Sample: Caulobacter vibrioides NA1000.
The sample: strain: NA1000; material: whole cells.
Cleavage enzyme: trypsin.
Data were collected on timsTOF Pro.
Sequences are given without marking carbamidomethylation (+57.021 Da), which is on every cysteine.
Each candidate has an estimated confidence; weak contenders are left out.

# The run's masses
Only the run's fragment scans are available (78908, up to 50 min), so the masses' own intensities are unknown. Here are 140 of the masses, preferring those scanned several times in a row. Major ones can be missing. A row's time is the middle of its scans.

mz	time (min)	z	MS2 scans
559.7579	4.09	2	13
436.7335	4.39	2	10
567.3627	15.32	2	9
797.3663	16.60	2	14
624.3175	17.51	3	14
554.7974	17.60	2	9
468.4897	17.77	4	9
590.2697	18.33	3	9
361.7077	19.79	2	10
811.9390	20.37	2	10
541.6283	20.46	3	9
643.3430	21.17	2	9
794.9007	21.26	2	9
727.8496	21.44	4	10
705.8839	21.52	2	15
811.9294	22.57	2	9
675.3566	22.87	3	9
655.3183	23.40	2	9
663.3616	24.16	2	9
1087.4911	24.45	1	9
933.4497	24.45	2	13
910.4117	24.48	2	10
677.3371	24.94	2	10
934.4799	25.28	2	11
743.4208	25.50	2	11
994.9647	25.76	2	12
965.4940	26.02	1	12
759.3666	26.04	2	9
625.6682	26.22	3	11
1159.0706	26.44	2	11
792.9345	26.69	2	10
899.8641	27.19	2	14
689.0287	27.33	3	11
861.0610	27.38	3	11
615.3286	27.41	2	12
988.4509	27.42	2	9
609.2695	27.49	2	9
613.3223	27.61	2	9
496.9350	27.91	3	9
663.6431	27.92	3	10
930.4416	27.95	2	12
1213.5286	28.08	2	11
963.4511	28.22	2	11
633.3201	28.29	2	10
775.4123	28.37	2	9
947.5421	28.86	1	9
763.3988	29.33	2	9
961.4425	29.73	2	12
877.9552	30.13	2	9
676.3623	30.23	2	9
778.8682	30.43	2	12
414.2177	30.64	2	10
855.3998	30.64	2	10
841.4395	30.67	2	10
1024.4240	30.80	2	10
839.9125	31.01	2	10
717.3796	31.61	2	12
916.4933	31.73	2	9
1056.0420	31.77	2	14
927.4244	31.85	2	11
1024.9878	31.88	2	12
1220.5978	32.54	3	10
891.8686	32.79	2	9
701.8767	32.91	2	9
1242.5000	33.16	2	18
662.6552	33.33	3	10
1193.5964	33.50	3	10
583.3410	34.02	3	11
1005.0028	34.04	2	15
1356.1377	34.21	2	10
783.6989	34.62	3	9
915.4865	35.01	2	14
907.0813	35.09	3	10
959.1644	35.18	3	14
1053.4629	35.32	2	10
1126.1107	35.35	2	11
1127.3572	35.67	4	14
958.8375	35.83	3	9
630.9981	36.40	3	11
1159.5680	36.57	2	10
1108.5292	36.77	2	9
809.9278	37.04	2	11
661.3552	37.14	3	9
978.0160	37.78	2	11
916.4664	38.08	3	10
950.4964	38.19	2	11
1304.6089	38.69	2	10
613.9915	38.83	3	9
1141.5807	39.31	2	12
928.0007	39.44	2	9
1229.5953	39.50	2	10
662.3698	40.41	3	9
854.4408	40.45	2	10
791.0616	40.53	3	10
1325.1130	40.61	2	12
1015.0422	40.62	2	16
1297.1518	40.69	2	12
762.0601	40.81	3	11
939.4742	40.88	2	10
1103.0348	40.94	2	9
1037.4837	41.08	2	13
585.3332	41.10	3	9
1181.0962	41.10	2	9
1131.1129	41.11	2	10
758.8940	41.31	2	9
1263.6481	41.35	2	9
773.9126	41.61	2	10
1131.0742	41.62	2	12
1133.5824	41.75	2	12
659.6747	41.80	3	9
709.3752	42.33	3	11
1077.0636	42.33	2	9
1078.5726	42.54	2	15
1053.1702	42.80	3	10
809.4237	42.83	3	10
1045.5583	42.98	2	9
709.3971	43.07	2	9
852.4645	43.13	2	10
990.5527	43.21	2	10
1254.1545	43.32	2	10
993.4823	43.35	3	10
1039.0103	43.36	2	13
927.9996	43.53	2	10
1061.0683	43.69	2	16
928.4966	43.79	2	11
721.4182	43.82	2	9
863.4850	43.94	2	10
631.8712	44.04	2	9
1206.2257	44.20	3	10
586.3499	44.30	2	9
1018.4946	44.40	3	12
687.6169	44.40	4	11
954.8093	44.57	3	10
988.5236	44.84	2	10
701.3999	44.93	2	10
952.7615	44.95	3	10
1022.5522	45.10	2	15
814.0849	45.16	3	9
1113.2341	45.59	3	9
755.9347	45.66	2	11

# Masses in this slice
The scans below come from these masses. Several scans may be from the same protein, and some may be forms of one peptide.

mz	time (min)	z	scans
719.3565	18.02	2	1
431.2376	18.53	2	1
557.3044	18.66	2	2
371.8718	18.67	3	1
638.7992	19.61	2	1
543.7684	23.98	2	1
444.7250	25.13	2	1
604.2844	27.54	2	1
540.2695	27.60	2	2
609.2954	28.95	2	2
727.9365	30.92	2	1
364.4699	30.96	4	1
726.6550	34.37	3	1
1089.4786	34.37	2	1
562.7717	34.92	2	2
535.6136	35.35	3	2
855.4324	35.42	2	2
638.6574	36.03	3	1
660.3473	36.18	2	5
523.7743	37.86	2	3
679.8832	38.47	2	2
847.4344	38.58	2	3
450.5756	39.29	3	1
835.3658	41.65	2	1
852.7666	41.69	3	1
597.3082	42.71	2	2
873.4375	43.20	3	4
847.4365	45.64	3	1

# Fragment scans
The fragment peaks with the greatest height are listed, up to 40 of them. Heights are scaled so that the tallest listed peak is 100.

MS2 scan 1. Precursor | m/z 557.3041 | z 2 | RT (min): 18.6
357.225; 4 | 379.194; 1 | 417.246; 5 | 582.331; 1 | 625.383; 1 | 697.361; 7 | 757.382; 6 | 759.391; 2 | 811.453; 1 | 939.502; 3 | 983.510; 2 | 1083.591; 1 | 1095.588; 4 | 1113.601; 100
Putative IDs:
1. LSRPQDLER | 99%
Peak identities: 357.225 is b3+ | 379.194 is y6++ | 417.246 is y3+ | 582.331 is b5+ | 697.361 is b6+ | 757.382 is y6+ | 939.502 is b8+ | 1113.601 is prec+

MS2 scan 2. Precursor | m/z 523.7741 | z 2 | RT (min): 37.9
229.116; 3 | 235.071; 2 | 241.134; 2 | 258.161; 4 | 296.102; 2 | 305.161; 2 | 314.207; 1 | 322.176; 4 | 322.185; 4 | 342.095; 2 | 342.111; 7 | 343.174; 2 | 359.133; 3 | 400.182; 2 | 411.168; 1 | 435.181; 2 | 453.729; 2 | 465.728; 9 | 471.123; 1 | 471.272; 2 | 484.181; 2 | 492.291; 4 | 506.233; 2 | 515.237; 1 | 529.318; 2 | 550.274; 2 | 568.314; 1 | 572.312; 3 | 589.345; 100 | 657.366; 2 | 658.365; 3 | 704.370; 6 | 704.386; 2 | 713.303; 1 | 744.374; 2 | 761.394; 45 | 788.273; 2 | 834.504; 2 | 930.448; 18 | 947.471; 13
Putative IDs:
1. VWGDPGIFR | 99%
Peak identities: 258.161 is a2+ | 305.161 is y2-NH3+ | 322.185 is y2+ | 343.174 is b3+ | 359.133 is internal-WGD | 465.728 is y8-NH3++ | 492.291 is y4+ | 572.312 is y5-NH3+ | 589.345 is y5+ | 704.370 is y6+ | 744.374 is y7-NH3+ | 761.394 is y7+ | 930.448 is y8-NH3+ | 947.471 is y8+

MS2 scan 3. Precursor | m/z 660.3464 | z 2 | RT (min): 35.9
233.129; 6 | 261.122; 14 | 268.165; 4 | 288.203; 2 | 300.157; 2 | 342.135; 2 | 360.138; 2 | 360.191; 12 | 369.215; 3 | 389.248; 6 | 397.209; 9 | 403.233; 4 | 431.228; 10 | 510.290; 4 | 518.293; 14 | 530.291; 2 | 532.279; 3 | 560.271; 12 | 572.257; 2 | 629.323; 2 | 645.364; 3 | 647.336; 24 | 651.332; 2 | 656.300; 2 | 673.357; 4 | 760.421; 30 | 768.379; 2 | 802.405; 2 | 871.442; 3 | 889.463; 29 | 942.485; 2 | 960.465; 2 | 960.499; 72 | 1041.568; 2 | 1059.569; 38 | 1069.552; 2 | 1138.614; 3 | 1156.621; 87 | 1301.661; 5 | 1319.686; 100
Putative IDs:
1. YPVAEIEETIR | 99%
Peak identities: 233.129 is a2+ | 261.122 is b2+ | 268.165 is internal-PVA | 288.203 is y2+ | 300.157 is internal-VAE | 360.138 is internal-EET | 360.191 is b3+ | 389.248 is y3+ | 397.209 is internal-PVAE | 403.233 is a4+ | 431.228 is b4+ | 510.290 is internal-PVAEI | 518.293 is y4+ | 530.291 is y9++ | 532.279 is a5+ | 560.271 is b5+ | 629.323 is y5-H2O+ | 645.364 is a6+ | 647.336 is y5+ | 673.357 is b6+ | 760.421 is y6+ | 802.405 is b7+ | 889.463 is y7+ | 942.485 is y8-H2O+ | 960.499 is y8+ | 1041.568 is y9-H2O+ | 1059.569 is y9+ | 1138.614 is y10-H2O+ | 1156.621 is y10+ | 1319.686 is prec+

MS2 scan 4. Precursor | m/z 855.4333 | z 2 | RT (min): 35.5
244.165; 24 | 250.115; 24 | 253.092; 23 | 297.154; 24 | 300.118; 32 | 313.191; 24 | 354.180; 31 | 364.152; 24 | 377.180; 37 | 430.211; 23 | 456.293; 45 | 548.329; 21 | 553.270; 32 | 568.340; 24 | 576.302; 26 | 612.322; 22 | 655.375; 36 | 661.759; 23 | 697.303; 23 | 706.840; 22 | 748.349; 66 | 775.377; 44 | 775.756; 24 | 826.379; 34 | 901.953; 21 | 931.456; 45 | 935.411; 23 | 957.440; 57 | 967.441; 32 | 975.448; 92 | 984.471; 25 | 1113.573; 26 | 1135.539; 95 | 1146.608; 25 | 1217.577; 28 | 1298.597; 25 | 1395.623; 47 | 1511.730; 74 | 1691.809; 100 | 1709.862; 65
Putative IDs:
1. VVVNYGFM[Oxidation]ESPNIPK | 99%
Peak identities: 244.165 is y2+ | 377.180 is internal-VNY | 568.340 is y5+ | 655.375 is y6+ | 706.840 is y12++ | 931.456 is y8+ | 1135.539 is y10+ | 1298.597 is y11+ | 1395.623 is y12-NH3+ | 1511.730 is y13+ | 1709.862 is prec+
Apparently also in the isolation window: GADFTEIEAGM[Oxidation]DPALR/2 at m/z 854.90, with 456.293 is y4+ | 775.377 is y7+ | 975.448 is y9+ | 1217.577 is y11+

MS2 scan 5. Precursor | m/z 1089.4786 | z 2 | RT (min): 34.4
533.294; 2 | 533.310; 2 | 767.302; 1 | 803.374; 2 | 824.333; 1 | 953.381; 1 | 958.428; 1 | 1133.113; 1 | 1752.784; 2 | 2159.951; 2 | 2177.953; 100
Putative IDs:
1. FDYFGHGESSGAFQDGTISR | 90%
Peak identities: 533.310 is y5+ | 767.302 is b6+ | 803.374 is y16++ | 824.333 is b7+ | 953.381 is b8+ | 958.428 is y18++ | 1752.784 is y17+ | 2177.953 is prec+

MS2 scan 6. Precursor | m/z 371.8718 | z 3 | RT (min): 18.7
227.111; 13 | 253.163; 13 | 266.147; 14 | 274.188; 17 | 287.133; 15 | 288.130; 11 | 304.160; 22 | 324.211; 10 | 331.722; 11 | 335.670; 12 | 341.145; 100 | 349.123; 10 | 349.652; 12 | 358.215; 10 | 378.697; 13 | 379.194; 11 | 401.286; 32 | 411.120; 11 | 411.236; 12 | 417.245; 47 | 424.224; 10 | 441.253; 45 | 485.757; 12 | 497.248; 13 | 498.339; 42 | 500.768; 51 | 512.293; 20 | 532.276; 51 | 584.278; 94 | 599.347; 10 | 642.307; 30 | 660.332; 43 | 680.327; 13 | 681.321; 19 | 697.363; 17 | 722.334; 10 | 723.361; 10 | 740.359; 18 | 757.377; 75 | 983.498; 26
The same neutral mass as scan 1, at another charge and at about the same time. The peaks in common include scan 1's b6+, y3+, y6+ and y6++.
Putative IDs:
1. LSRPQDLER | 99%
Peak identities: 287.133 is y2-NH3+ | 304.160 is y2+ | 341.145 is internal-PQD | 379.194 is y6++ | 417.245 is y3+ | 497.248 is internal-RPQD | 500.768 is y8++ | 532.276 is y4+ | 660.332 is y5+ | 680.327 is b6-NH3+ | 697.363 is b6+ | 740.359 is y6-NH3+ | 757.377 is y6+ | 983.498 is y8-NH3+

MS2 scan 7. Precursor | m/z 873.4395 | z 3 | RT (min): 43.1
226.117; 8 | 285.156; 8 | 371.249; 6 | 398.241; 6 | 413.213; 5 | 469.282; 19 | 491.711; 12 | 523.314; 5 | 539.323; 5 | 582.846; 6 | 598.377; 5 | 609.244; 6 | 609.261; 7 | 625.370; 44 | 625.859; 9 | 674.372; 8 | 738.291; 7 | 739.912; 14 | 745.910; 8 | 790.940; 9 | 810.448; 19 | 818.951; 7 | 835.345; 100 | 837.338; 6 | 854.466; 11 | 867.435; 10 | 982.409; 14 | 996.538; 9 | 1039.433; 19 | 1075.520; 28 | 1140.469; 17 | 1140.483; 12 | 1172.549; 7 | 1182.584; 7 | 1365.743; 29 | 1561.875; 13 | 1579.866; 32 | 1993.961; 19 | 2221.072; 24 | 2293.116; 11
Putative IDs:
1. AAIAAAGVPVKDVSDLTGFPEMMDGR | 90%
Peak identities: 398.241 is b5+ | 469.282 is b6+ | 491.711 is y8++ | 539.323 is internal-PVKDV | 609.244 is y5+ | 625.370 is b8+ | 625.859 is b14++ | 674.372 is b15-H2O++ | 738.291 is y6+ | 739.912 is b16++ | 810.448 is b18-NH3++ | 818.951 is b18++ | 835.345 is y7+ | 867.435 is prec-H2O+++ | 982.409 is y8+ | 996.538 is b21-H2O++ | 1039.433 is y9+ | 1075.520 is y20++ | 1140.483 is y10+ | 1365.743 is b15+ | 1561.875 is b17-H2O+ | 1579.866 is b17+ | 1993.961 is y18+ | 2221.072 is y21+

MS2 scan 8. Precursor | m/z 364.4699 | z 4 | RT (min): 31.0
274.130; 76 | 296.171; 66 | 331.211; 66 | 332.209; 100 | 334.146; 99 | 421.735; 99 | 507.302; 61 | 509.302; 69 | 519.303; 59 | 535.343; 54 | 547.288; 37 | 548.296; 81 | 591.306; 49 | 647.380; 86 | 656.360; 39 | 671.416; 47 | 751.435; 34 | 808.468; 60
Putative IDs:
1. TLHPVVHGGLLGVR | 60%
Peak identities: 331.211 is y3+ | 647.380 is b6+ | 671.416 is y7+ | 808.468 is y8+

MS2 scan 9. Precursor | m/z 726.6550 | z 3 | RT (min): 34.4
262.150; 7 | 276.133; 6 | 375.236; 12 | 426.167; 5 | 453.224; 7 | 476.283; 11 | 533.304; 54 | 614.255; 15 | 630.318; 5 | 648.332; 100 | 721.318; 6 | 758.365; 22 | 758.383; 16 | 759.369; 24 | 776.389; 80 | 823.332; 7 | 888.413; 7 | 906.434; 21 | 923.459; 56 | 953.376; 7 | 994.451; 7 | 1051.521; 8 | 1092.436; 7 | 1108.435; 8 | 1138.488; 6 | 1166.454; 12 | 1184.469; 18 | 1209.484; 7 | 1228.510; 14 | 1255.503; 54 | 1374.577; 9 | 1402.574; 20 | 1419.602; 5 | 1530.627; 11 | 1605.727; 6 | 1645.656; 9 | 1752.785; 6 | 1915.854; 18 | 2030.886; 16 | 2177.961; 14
Same neutral mass as scan 5, at another charge and at about the same time. Recurring here: that scan's b8+, y5+ and y17+.
Putative IDs:
1. FDYFGHGESSGAFQDGTISR | 99%
Peak identities: 262.150 is y2+ | 276.133 is internal-FQ | 375.236 is y3+ | 426.167 is b3+ | 453.224 is y8-H2O++ | 476.283 is y4+ | 533.304 is y5+ | 630.318 is y6-H2O+ | 648.332 is y6+ | 758.383 is y7-H2O+ | 759.369 is y7-NH3+ | 776.389 is y7+ | 823.332 is b15++ | 906.434 is y8-NH3+ | 923.459 is y8+ | 953.376 is b8+ | 1051.521 is y10+ | 1166.454 is b11-H2O+ | 1184.469 is b11+ | 1255.503 is b12+ | 1374.577 is a13+ | 1402.574 is b13+ | 1530.627 is b14+ | 1605.727 is y16+ | 1645.656 is b15+ | 1752.785 is y17+ | 1915.854 is y18+ | 2030.886 is y19+ | 2177.961 is prec+

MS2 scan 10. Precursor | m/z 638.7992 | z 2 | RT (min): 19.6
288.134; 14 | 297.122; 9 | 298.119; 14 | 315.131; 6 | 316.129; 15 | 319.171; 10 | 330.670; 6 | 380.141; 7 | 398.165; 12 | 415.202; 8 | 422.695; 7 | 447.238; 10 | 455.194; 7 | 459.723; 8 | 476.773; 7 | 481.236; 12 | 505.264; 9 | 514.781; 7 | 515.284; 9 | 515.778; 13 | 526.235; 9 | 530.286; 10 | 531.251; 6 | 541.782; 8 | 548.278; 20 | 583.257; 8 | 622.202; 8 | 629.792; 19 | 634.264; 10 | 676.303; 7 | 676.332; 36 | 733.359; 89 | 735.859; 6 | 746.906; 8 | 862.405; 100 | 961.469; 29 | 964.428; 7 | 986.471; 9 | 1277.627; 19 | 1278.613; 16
Putative IDs:
1. EWVEGQTQSGR | 99%
Peak identities: 288.134 is a2+ | 298.119 is b2-H2O+ | 315.131 is internal-EGQ | 316.129 is b2+ | 319.171 is y3+ | 415.202 is b3+ | 422.695 is y8-H2O++ | 447.238 is y4+ | 481.236 is y9++ | 526.235 is b4-H2O+ | 531.251 is y5-NH3+ | 548.278 is y5+ | 583.257 is b5-H2O+ | 629.792 is prec-H2O++ | 676.332 is y6+ | 733.359 is y7+ | 862.405 is y8+ | 961.469 is y9+

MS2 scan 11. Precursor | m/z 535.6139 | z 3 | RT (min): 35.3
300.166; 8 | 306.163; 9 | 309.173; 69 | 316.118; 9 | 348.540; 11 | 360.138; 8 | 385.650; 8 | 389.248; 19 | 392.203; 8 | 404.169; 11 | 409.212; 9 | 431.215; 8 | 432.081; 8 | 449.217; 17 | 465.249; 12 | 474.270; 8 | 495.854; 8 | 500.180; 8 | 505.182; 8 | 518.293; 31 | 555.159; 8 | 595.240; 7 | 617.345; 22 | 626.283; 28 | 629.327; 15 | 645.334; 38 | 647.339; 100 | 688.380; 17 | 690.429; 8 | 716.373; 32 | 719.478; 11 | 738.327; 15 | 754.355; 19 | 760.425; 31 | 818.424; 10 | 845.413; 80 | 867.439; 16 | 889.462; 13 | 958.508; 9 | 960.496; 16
Compared with scan 3, the neutral mass is about 285.14 Da heavier. The peaks in common include scan 3's y3+, y4+, y5+, y6+, y7+ and y8+. Moved by the same mass: that scan's b3+ to 645.334 (b5+ here), b4+ to 716.373 (b6+ here), b5+ to 845.413 (b7+ here), b6+ to 958.508 (b8+ here).
Putative IDs:
1. ERYPVAEIEETIR | 98%
Peak identities: 360.138 is internal-EET | 389.248 is y3+ | 449.217 is b3+ | 518.293 is y4+ | 629.327 is y5-H2O+ | 645.334 is b5+ | 647.339 is y5+ | 688.380 is a6+ | 716.373 is b6+ | 760.425 is y6+ | 845.413 is b7+ | 889.462 is y7+ | 958.508 is b8+ | 960.496 is y8+

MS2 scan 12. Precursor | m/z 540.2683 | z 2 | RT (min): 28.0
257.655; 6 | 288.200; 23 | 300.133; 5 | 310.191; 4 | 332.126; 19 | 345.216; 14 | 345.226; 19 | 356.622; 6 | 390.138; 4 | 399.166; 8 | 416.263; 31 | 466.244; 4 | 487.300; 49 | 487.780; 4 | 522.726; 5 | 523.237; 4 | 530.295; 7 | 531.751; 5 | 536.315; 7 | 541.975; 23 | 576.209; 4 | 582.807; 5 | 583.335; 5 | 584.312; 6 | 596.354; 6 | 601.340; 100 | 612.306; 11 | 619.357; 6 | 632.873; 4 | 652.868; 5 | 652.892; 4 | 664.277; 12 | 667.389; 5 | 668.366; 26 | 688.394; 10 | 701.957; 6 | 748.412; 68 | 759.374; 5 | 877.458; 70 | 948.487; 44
Putative IDs:
1. MAEFNAAAVR | 99%
Peak identities: 332.126 is b3+ | 345.226 is y3+ | 416.263 is y4+ | 466.244 is y9-NH3++ | 487.300 is y5+ | 531.751 is prec-NH3++ | 576.209 is b5-NH3+ | 584.312 is y6-NH3+ | 601.340 is y6+ | 664.277 is b6+ | 748.412 is y7+ | 877.458 is y8+ | 948.487 is y9+

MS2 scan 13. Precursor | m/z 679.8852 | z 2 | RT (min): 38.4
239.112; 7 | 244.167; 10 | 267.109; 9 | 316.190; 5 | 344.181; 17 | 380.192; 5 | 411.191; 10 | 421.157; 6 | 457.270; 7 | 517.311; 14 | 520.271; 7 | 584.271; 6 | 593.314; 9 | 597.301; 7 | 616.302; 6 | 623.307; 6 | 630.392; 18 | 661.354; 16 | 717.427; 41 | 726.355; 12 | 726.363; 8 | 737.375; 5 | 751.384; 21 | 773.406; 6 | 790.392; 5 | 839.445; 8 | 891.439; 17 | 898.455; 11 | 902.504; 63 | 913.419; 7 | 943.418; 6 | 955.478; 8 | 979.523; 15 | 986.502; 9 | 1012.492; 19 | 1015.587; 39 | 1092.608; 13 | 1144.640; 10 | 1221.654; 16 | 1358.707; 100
Putative IDs:
1. LTELGQSLSALAR | 99%
Peak identities: 316.190 is a3+ | 344.181 is b3+ | 457.270 is b4+ | 517.311 is y5+ | 630.392 is y6+ | 717.427 is y7+ | 902.504 is y9+ | 1015.587 is y10+ | 1144.640 is y11+
Apparently also in the isolation window: HEIAFQLFEPK/2 at m/z 679.86, with 244.167 is y2+ | 267.109 is b2+ | 380.192 is b3+ | 726.355 is b6+ | 839.445 is b7+ | 979.523 is y8+ | 1092.608 is y9+ | 1221.654 is y10+

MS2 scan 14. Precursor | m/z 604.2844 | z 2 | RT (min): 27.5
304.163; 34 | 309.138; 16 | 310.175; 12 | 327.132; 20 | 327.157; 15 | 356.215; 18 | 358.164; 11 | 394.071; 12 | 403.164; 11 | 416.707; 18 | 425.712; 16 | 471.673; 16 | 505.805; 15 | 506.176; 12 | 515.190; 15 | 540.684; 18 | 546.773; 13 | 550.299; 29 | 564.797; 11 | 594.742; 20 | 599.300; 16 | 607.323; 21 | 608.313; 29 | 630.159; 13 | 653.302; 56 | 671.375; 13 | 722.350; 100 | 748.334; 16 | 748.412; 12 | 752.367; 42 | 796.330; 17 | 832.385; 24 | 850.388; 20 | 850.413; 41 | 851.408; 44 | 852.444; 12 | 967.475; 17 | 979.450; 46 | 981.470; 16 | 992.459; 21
Putative IDs:
1. DLEQN[Deamidated]GFVER | 98%
Peak identities: 304.163 is y2+ | 358.164 is b3+ | 416.707 is y7-H2O++ | 425.712 is y7++ | 546.773 is y9++ | 550.299 is y4+ | 607.323 is y5+ | 722.350 is y6+ | 850.413 is y7+ | 979.450 is y8+

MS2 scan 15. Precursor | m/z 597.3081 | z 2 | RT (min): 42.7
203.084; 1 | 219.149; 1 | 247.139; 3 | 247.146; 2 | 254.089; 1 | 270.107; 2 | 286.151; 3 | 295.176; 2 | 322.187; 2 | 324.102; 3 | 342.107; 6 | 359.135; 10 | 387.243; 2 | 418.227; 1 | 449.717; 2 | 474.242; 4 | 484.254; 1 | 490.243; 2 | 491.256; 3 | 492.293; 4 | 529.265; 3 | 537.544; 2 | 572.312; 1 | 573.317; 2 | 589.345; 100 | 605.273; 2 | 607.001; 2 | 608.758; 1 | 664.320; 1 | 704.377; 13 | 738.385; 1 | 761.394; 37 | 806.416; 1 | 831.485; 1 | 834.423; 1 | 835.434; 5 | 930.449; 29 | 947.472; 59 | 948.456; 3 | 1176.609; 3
Compared with scan 2, the neutral mass is about 147.07 Da heavier. The peaks in common include that scan's y2+, y4+, y5+, y6+, y7+ and y8+. Shifted by that mass: scan 2's b3+ to 490.243 (b4+ here).
Putative IDs:
1. FVWGDPGIFR | 99%
Peak identities: 219.149 is a2+ | 247.146 is b2+ | 270.107 is internal-GDP | 295.176 is y5++ | 322.187 is y2+ | 359.135 is internal-WGD | 474.242 is y8++ | 490.243 is b4+ | 492.293 is y4+ | 572.312 is y5-NH3+ | 589.345 is y5+ | 605.273 is b5+ | 704.377 is y6+ | 761.394 is y7+ | 930.449 is y8-NH3+ | 947.472 is y8+

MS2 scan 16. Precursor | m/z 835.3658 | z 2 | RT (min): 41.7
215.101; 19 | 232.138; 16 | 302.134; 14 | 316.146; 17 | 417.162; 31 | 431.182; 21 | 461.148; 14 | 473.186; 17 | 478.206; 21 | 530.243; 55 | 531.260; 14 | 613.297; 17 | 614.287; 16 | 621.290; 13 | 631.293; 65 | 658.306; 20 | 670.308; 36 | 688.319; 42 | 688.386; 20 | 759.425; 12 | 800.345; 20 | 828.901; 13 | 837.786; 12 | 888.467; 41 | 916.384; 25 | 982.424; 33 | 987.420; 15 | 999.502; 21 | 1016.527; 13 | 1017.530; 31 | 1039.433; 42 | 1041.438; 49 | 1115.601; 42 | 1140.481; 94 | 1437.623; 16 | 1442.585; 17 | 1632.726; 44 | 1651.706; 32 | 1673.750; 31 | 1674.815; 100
Compared with scan 7, the neutral mass is about 948.58 Da lighter. Shared peaks include that scan's y8+, y9+ and y10+. Shifted by that mass: scan 7's b15+ to 417.162 (b4+ here), b17+ to 631.293 (b6+ here).
Putative IDs:
1. DVSDLTGFPEMMDGR | 99%
Peak identities: 215.101 is b2+ | 232.138 is y2+ | 302.134 is b3+ | 417.162 is b4+ | 478.206 is y4+ | 530.243 is b5+ | 631.293 is b6+ | 670.308 is b7-H2O+ | 688.319 is b7+ | 982.424 is y8+ | 1039.433 is y9+ | 1140.481 is y10+ | 1437.623 is y13-H2O+

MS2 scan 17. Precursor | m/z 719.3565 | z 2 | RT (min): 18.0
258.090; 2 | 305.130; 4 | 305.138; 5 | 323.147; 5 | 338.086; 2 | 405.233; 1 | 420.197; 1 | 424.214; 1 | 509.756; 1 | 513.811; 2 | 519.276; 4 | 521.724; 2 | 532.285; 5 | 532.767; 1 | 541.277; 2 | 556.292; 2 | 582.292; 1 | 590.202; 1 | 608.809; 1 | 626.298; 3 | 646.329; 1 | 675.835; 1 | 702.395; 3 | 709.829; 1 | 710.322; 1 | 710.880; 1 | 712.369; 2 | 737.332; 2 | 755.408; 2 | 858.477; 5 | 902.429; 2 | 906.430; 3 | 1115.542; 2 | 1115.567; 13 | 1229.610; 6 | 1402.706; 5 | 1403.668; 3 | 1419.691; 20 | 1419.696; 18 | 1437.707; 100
Putative IDs:
1. HANPCGVAVGATQR | 90%
Peak identities: 305.138 is b3-H2O+ | 323.147 is b3+ | 420.197 is b4+ | 509.756 is y10++ | 532.285 is y5+ | 702.395 is y7+ | 858.477 is y9+ | 906.430 is b9+ | 1115.567 is y11+ | 1229.610 is y12+ | 1437.707 is prec+

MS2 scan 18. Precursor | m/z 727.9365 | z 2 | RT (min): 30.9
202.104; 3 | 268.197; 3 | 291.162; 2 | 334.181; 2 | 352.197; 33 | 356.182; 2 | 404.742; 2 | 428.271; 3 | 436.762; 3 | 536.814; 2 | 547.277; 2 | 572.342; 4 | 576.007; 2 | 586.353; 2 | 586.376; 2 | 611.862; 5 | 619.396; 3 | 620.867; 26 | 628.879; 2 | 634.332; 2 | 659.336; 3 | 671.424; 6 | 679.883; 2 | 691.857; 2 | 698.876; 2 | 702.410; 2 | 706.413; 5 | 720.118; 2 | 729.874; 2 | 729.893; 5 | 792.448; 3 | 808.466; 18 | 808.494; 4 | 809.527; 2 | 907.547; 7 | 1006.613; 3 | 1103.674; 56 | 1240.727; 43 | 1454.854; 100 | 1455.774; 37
Putative IDs:
1. TLHPVVHGGLLGVR | 90%
Peak identities: 352.197 is b3+ | 404.742 is y8++ | 620.867 is y12++ | 671.424 is y7+ | 907.547 is y9+ | 1006.613 is y10+ | 1103.674 is y11+ | 1240.727 is y12+ | 1454.854 is prec+

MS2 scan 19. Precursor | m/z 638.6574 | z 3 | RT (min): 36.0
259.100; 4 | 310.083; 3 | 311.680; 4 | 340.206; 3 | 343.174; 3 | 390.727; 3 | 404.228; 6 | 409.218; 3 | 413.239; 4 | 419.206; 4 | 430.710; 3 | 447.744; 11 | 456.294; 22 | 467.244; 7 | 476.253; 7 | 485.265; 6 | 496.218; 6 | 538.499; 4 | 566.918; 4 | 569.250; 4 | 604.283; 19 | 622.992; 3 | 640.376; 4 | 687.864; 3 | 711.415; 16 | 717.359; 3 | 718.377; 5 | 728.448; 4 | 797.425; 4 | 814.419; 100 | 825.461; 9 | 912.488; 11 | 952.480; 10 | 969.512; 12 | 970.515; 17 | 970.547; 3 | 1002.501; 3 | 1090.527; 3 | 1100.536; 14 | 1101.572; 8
Putative IDs:
1. RSIVPSANSGMPLWQDR | 99%
Peak identities: 404.228 is b8-H2O++ | 413.239 is b8++ | 447.744 is b9-H2O++ | 456.294 is b4+ | 476.253 is b10-H2O++ | 485.265 is b10++ | 604.283 is y4+ | 640.376 is b6+ | 711.415 is b7+ | 717.359 is y5+ | 814.419 is y6+ | 825.461 is b8+ | 912.488 is b9+ | 952.480 is b10-NH3+ | 969.512 is b10+ | 1100.536 is b11+

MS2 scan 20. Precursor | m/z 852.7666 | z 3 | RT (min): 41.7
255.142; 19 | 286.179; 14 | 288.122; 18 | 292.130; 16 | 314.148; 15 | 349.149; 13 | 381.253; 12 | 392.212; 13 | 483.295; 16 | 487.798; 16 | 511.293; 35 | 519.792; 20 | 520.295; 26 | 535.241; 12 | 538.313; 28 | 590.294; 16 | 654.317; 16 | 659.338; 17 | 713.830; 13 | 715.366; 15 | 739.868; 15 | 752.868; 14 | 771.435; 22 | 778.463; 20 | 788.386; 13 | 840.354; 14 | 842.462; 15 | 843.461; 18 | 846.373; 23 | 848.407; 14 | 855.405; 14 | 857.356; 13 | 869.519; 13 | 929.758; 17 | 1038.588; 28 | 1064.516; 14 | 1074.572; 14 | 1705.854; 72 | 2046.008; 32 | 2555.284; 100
Putative IDs:
1. APGTAIFLTSDPDMTPVALM[Oxidation]HNLK | 60%
Peak identities: 483.295 is a6+ | 487.798 is y9-CH4SO++ | 511.293 is b6+ | 519.792 is y9++ | 771.435 is b8+ | 778.463 is y7-CH4SO+ | 842.462 is y7+ | 1038.588 is y9+ | 1074.572 is b11+ | 2046.008 is b20+

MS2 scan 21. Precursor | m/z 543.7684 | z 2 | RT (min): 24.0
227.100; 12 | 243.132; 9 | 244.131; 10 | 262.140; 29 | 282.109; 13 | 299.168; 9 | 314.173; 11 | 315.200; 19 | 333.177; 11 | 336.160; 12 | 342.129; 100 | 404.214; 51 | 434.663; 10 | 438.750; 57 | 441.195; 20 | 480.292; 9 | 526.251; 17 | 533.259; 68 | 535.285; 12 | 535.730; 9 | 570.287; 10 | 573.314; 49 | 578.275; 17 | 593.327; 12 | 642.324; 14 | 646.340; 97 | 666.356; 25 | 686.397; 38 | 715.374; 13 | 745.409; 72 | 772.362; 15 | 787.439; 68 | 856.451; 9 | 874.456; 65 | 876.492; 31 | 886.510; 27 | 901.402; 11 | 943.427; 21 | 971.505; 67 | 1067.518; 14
Putative IDs:
1. DPEVIEAADK | 99%
Peak identities: 243.132 is internal-IE | 244.131 is y2-H2O+ | 262.140 is y2+ | 314.173 is internal-IEA | 333.177 is y3+ | 342.129 is b3+ | 404.214 is y4+ | 441.195 is b4+ | 533.259 is y5+ | 646.340 is y6+ | 745.409 is y7+ | 856.451 is y8-H2O+ | 874.456 is y8+ | 971.505 is y9+

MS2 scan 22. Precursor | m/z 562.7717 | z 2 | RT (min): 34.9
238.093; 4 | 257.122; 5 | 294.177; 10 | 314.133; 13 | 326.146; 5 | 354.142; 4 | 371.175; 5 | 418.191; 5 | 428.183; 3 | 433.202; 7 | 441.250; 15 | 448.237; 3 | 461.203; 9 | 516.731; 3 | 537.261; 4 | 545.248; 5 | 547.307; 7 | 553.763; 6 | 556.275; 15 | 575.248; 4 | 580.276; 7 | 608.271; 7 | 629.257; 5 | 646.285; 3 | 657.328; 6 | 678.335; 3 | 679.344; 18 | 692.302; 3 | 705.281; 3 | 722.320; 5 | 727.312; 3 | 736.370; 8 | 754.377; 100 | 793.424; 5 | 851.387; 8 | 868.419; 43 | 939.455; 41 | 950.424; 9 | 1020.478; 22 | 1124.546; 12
Putative IDs:
1. NAANPTDFFK | 99%
Peak identities: 257.122 is b3+ | 294.177 is y2+ | 314.133 is internal-PTD | 354.142 is b4-NH3+ | 441.250 is y3+ | 461.203 is internal-PTDF | 553.763 is prec-H2O++ | 556.275 is y4+ | 608.271 is internal-PTDFF | 657.328 is y5+ | 736.370 is y6-H2O+ | 754.377 is y6+ | 851.387 is y7-NH3+ | 868.419 is y7+ | 939.455 is y8+

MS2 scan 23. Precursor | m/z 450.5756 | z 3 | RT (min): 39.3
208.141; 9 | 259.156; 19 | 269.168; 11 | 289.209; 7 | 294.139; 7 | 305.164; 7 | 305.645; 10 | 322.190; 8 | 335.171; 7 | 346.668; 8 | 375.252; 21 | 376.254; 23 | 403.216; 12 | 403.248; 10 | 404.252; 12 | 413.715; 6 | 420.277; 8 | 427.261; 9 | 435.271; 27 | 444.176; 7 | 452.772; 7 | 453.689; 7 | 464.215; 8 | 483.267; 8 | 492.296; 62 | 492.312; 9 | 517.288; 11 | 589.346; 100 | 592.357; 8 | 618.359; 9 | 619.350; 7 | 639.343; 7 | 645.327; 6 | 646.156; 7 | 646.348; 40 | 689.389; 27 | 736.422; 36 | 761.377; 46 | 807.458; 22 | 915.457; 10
Compared with scan 15, this peptide measures about 156.10 Da heavier. Shared peaks include scan 15's y2+, y4+ and y5+. Shifted by that mass: that scan's b2+ to 403.248 (b3+ here), b4+ to 646.348 (b5+ here), b5+ to 761.377 (b6+ here).
Putative IDs:
1. RFVWGDPGIFR | 99%
Peak identities: 305.164 is y2-NH3+ | 322.190 is y2+ | 375.252 is a3+ | 403.248 is b3+ | 435.271 is y3+ | 492.296 is y4+ | 589.346 is y5+ | 646.348 is b5+ | 761.377 is b6+ | 915.457 is b8+

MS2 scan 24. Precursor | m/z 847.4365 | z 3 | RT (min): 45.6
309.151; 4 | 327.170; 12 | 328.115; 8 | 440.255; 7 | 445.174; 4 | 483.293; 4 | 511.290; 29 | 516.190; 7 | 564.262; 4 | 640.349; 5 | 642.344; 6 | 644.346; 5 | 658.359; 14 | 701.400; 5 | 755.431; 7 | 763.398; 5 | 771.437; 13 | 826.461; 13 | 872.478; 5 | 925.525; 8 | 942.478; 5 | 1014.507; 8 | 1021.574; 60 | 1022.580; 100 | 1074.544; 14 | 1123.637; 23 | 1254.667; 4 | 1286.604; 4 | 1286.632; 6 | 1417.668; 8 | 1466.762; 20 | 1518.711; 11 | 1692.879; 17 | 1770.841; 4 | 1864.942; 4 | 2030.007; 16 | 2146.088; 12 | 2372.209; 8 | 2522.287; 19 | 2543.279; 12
Putative IDs:
1. APGTAIFLTSDPDMTPVALMHNLK | 98%
Peak identities: 309.151 is b4-H2O+ | 327.170 is b4+ | 328.115 is internal-DPD | 440.255 is internal-PGTAI | 445.174 is internal-PDMT | 483.293 is a6+ | 511.290 is b6+ | 640.349 is b7-H2O+ | 642.344 is y5+ | 658.359 is b7+ | 755.431 is y6+ | 771.437 is b8+ | 826.461 is y7+ | 872.478 is b9+ | 925.525 is y8+ | 1022.580 is y9+ | 1074.544 is b11+ | 1123.637 is y10+ | 1254.667 is y11+ | 1286.632 is b13+ | 1417.668 is b14+ | 1466.762 is y13+ | 1518.711 is b15+ | 1864.942 is y17-H2O+ | 2030.007 is b20+ | 2372.209 is y22+

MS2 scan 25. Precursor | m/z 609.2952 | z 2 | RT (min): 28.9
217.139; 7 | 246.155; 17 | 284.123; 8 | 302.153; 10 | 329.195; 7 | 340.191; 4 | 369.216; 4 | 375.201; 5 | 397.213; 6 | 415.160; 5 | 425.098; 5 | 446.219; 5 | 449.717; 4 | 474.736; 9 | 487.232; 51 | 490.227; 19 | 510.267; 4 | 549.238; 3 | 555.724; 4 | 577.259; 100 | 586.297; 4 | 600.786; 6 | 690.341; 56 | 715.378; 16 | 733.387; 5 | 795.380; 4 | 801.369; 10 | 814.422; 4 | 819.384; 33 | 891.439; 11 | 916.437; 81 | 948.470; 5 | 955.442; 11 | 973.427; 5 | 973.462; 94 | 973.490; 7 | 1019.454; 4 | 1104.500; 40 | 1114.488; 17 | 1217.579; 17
Putative IDs:
1. LMGPELSDEAR | 99%
Peak identities: 217.139 is a2+ | 246.155 is y2+ | 284.123 is internal-GPE | 302.153 is b3+ | 375.201 is y3+ | 449.717 is y8-H2O++ | 487.232 is y9++ | 490.227 is y4+ | 577.259 is y5+ | 600.786 is prec-NH3++ | 690.341 is y6+ | 801.369 is y7-H2O+ | 819.384 is y7+ | 916.437 is y8+ | 955.442 is y9-H2O+ | 973.462 is y9+ | 1104.500 is y10+ | 1217.579 is prec+

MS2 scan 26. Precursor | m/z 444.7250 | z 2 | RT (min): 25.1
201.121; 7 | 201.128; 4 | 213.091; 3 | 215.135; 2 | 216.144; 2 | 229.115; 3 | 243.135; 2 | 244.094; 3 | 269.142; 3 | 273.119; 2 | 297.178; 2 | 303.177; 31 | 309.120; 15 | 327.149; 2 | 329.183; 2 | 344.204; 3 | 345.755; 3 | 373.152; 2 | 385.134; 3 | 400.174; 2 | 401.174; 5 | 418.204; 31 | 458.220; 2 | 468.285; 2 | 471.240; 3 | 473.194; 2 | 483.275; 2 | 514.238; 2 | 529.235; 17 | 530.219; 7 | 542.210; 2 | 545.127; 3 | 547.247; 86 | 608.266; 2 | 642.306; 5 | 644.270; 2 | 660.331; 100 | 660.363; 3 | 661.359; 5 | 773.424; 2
Putative IDs:
1. DLLEDGAR | 99%
Peak identities: 201.121 is a2+ | 229.115 is b2+ | 243.135 is internal-LE | 244.094 is internal-DGA | 303.177 is y3+ | 401.174 is y4-NH3+ | 418.204 is y4+ | 471.240 is b4+ | 529.235 is y5-H2O+ | 530.219 is y5-NH3+ | 547.247 is y5+ | 660.331 is y6+

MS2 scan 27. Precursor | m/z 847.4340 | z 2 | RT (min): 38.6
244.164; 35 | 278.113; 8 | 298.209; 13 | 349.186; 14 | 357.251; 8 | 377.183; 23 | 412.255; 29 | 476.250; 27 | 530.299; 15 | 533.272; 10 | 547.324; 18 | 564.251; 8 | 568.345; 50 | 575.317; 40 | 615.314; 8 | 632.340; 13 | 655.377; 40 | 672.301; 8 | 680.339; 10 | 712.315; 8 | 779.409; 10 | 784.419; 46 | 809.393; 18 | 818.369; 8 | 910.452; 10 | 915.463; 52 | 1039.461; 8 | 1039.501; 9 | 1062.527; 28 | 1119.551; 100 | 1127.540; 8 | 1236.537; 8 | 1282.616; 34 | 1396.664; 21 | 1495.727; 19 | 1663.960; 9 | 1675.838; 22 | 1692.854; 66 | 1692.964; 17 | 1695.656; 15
Compared with scan 4, this peptide measures about 16.00 Da lighter. Recurring here: scan 4's y2+, y5+ and y6+. Moved by the same mass: that scan's y8+ to 915.463, y10+ to 1119.551, y11+ to 1282.616, y13+ to 1495.727.
Putative IDs:
1. VVVNYGFMESPNIPK | 99%
Peak identities: 244.164 is y2+ | 278.113 is internal-NY | 298.209 is b3+ | 357.251 is y3+ | 377.183 is internal-VNY | 412.255 is b4+ | 476.250 is internal-VVNY | 547.324 is a5+ | 568.345 is y5+ | 575.317 is b5+ | 615.314 is b6-NH3+ | 632.340 is b6+ | 655.377 is y6+ | 779.409 is b7+ | 784.419 is y7+ | 910.452 is b8+ | 915.463 is y8+ | 1039.501 is b9+ | 1062.527 is y9+ | 1119.551 is y10+ | 1282.616 is y11+ | 1396.664 is y12+ | 1495.727 is y13+

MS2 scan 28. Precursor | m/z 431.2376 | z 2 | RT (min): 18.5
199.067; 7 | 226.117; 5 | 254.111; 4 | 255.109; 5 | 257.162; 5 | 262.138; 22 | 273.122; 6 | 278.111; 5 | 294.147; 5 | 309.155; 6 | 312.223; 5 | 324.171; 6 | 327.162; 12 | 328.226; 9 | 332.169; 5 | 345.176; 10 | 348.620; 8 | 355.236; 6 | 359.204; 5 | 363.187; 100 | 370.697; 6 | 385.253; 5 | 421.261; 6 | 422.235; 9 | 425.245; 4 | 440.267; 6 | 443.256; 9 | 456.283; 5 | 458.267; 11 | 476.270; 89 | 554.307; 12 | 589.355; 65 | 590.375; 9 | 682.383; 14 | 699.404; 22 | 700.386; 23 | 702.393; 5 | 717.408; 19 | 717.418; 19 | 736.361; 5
Putative IDs:
1. GSQILTDK | 99%
Peak identities: 255.109 is b3-H2O+ | 262.138 is y2+ | 273.122 is b3+ | 345.176 is y3-H2O+ | 355.236 is internal-QIL | 359.204 is y6++ | 363.187 is y3+ | 422.235 is prec-H2O++ | 456.283 is internal-QILT | 458.267 is y4-H2O+ | 476.270 is y4+ | 589.355 is y5+ | 699.404 is y6-H2O+ | 700.386 is y6-NH3+ | 717.418 is y6+

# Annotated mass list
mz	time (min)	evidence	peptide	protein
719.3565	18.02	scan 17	HANPCGVAVGATQR	purH
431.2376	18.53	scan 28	GSQILTDK	kup
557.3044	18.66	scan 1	LSRPQDLER	Palmitoyl-protein thioesterase ABHD10, mitochondrial (A0A0H3C5J8)
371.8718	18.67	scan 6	LSRPQDLER	Palmitoyl-protein thioesterase ABHD10, mitochondrial (A0A0H3C5J8)
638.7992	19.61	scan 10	EWVEGQTQSGR	parD4
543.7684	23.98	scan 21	DPEVIEAADK	purH
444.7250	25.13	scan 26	DLLEDGAR	Palmitoyl-protein thioesterase ABHD10, mitochondrial (A0A0H3C5J8)
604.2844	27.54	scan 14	DLEQN[Deamidated]GFVER	MarR-family transcriptional regulator (A0A0H3C8H9)
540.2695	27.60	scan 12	MAEFNAAAVR	Metal-dependent hydrolase (A0A0H3C6G1)
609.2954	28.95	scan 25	LMGPELSDEAR	Palmitoyl-protein thioesterase ABHD10, mitochondrial (A0A0H3C5J8)
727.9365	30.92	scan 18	TLHPVVHGGLLGVR	purH
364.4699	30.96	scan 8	TLHPVVHGGLLGVR (uncertain)	purH, if the peptide is right
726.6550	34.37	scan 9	FDYFGHGESSGAFQDGTISR	Palmitoyl-protein thioesterase ABHD10, mitochondrial (A0A0H3C5J8)
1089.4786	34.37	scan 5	FDYFGHGESSGAFQDGTISR	Palmitoyl-protein thioesterase ABHD10, mitochondrial (A0A0H3C5J8)
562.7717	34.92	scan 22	NAANPTDFFK	kup
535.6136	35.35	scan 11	ERYPVAEIEETIR	Metal-dependent hydrolase (A0A0H3C6G1)
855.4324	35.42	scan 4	VVVNYGFM[Oxidation]ESPNIPK	kup
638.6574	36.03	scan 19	RSIVPSANSGMPLWQDR	kup
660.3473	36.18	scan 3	YPVAEIEETIR	Metal-dependent hydrolase (A0A0H3C6G1)
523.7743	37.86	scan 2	VWGDPGIFR	Metal-dependent hydrolase (A0A0H3C6G1)
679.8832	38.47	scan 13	LTELGQSLSALAR	MarR-family transcriptional regulator (A0A0H3C8H9)
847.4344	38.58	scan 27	VVVNYGFMESPNIPK	kup
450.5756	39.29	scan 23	RFVWGDPGIFR	Metal-dependent hydrolase (A0A0H3C6G1)
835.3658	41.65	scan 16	DVSDLTGFPEMMDGR	purH
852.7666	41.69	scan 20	APGTAIFLTSDPDMTPVALM[Oxidation]HNLK (uncertain)	kup, if the peptide is right
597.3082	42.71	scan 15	FVWGDPGIFR	Metal-dependent hydrolase (A0A0H3C6G1)
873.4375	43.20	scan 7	AAIAAAGVPVKDVSDLTGFPEMMDGR	purH
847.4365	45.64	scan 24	APGTAIFLTSDPDMTPVALMHNLK	kup

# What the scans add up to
- Scans 1, 5, 6, 9, 25 and 26: 4 peptides of Palmitoyl-protein thioesterase ABHD10, mitochondrial (CCNA_01105, A0A0H3C5J8). These scans cover residues 60-79, 135-145, 170-177 and 231-239 of its 290 residues.
- Scans 2, 3, 11, 12, 15 and 23: 6 peptides of Metal-dependent hydrolase (CCNA_01406, A0A0H3C6G1). These scans cover residues 101-113, 236-246 and 275-284 of its 285 residues.
- Scans 4, 19, 22, 24, 27 and 28: 5 peptides of Probable potassium transport system protein Kup (kup, B8GXM1). These scans cover residues 486-493, 516-539, 579-593, 617-633 and 641-650 of its 665 residues. Scan 20 may belong here too.
- Scans 7, 16, 17, 18 and 21: 5 peptides of Bifunctional purine biosynthesis protein PurH (purH, Q9ABY4). These scans cover residues 51-76, 79-92, 288-301 and 505-514 of its 529 residues. Scan 8 may belong here too.
- Scans 13 and 14: 2 peptides of MarR-family transcriptional regulator (CCNA_01913, A0A0H3C8H9). These scans cover residues 61-70 and 84-96 of its 126 residues.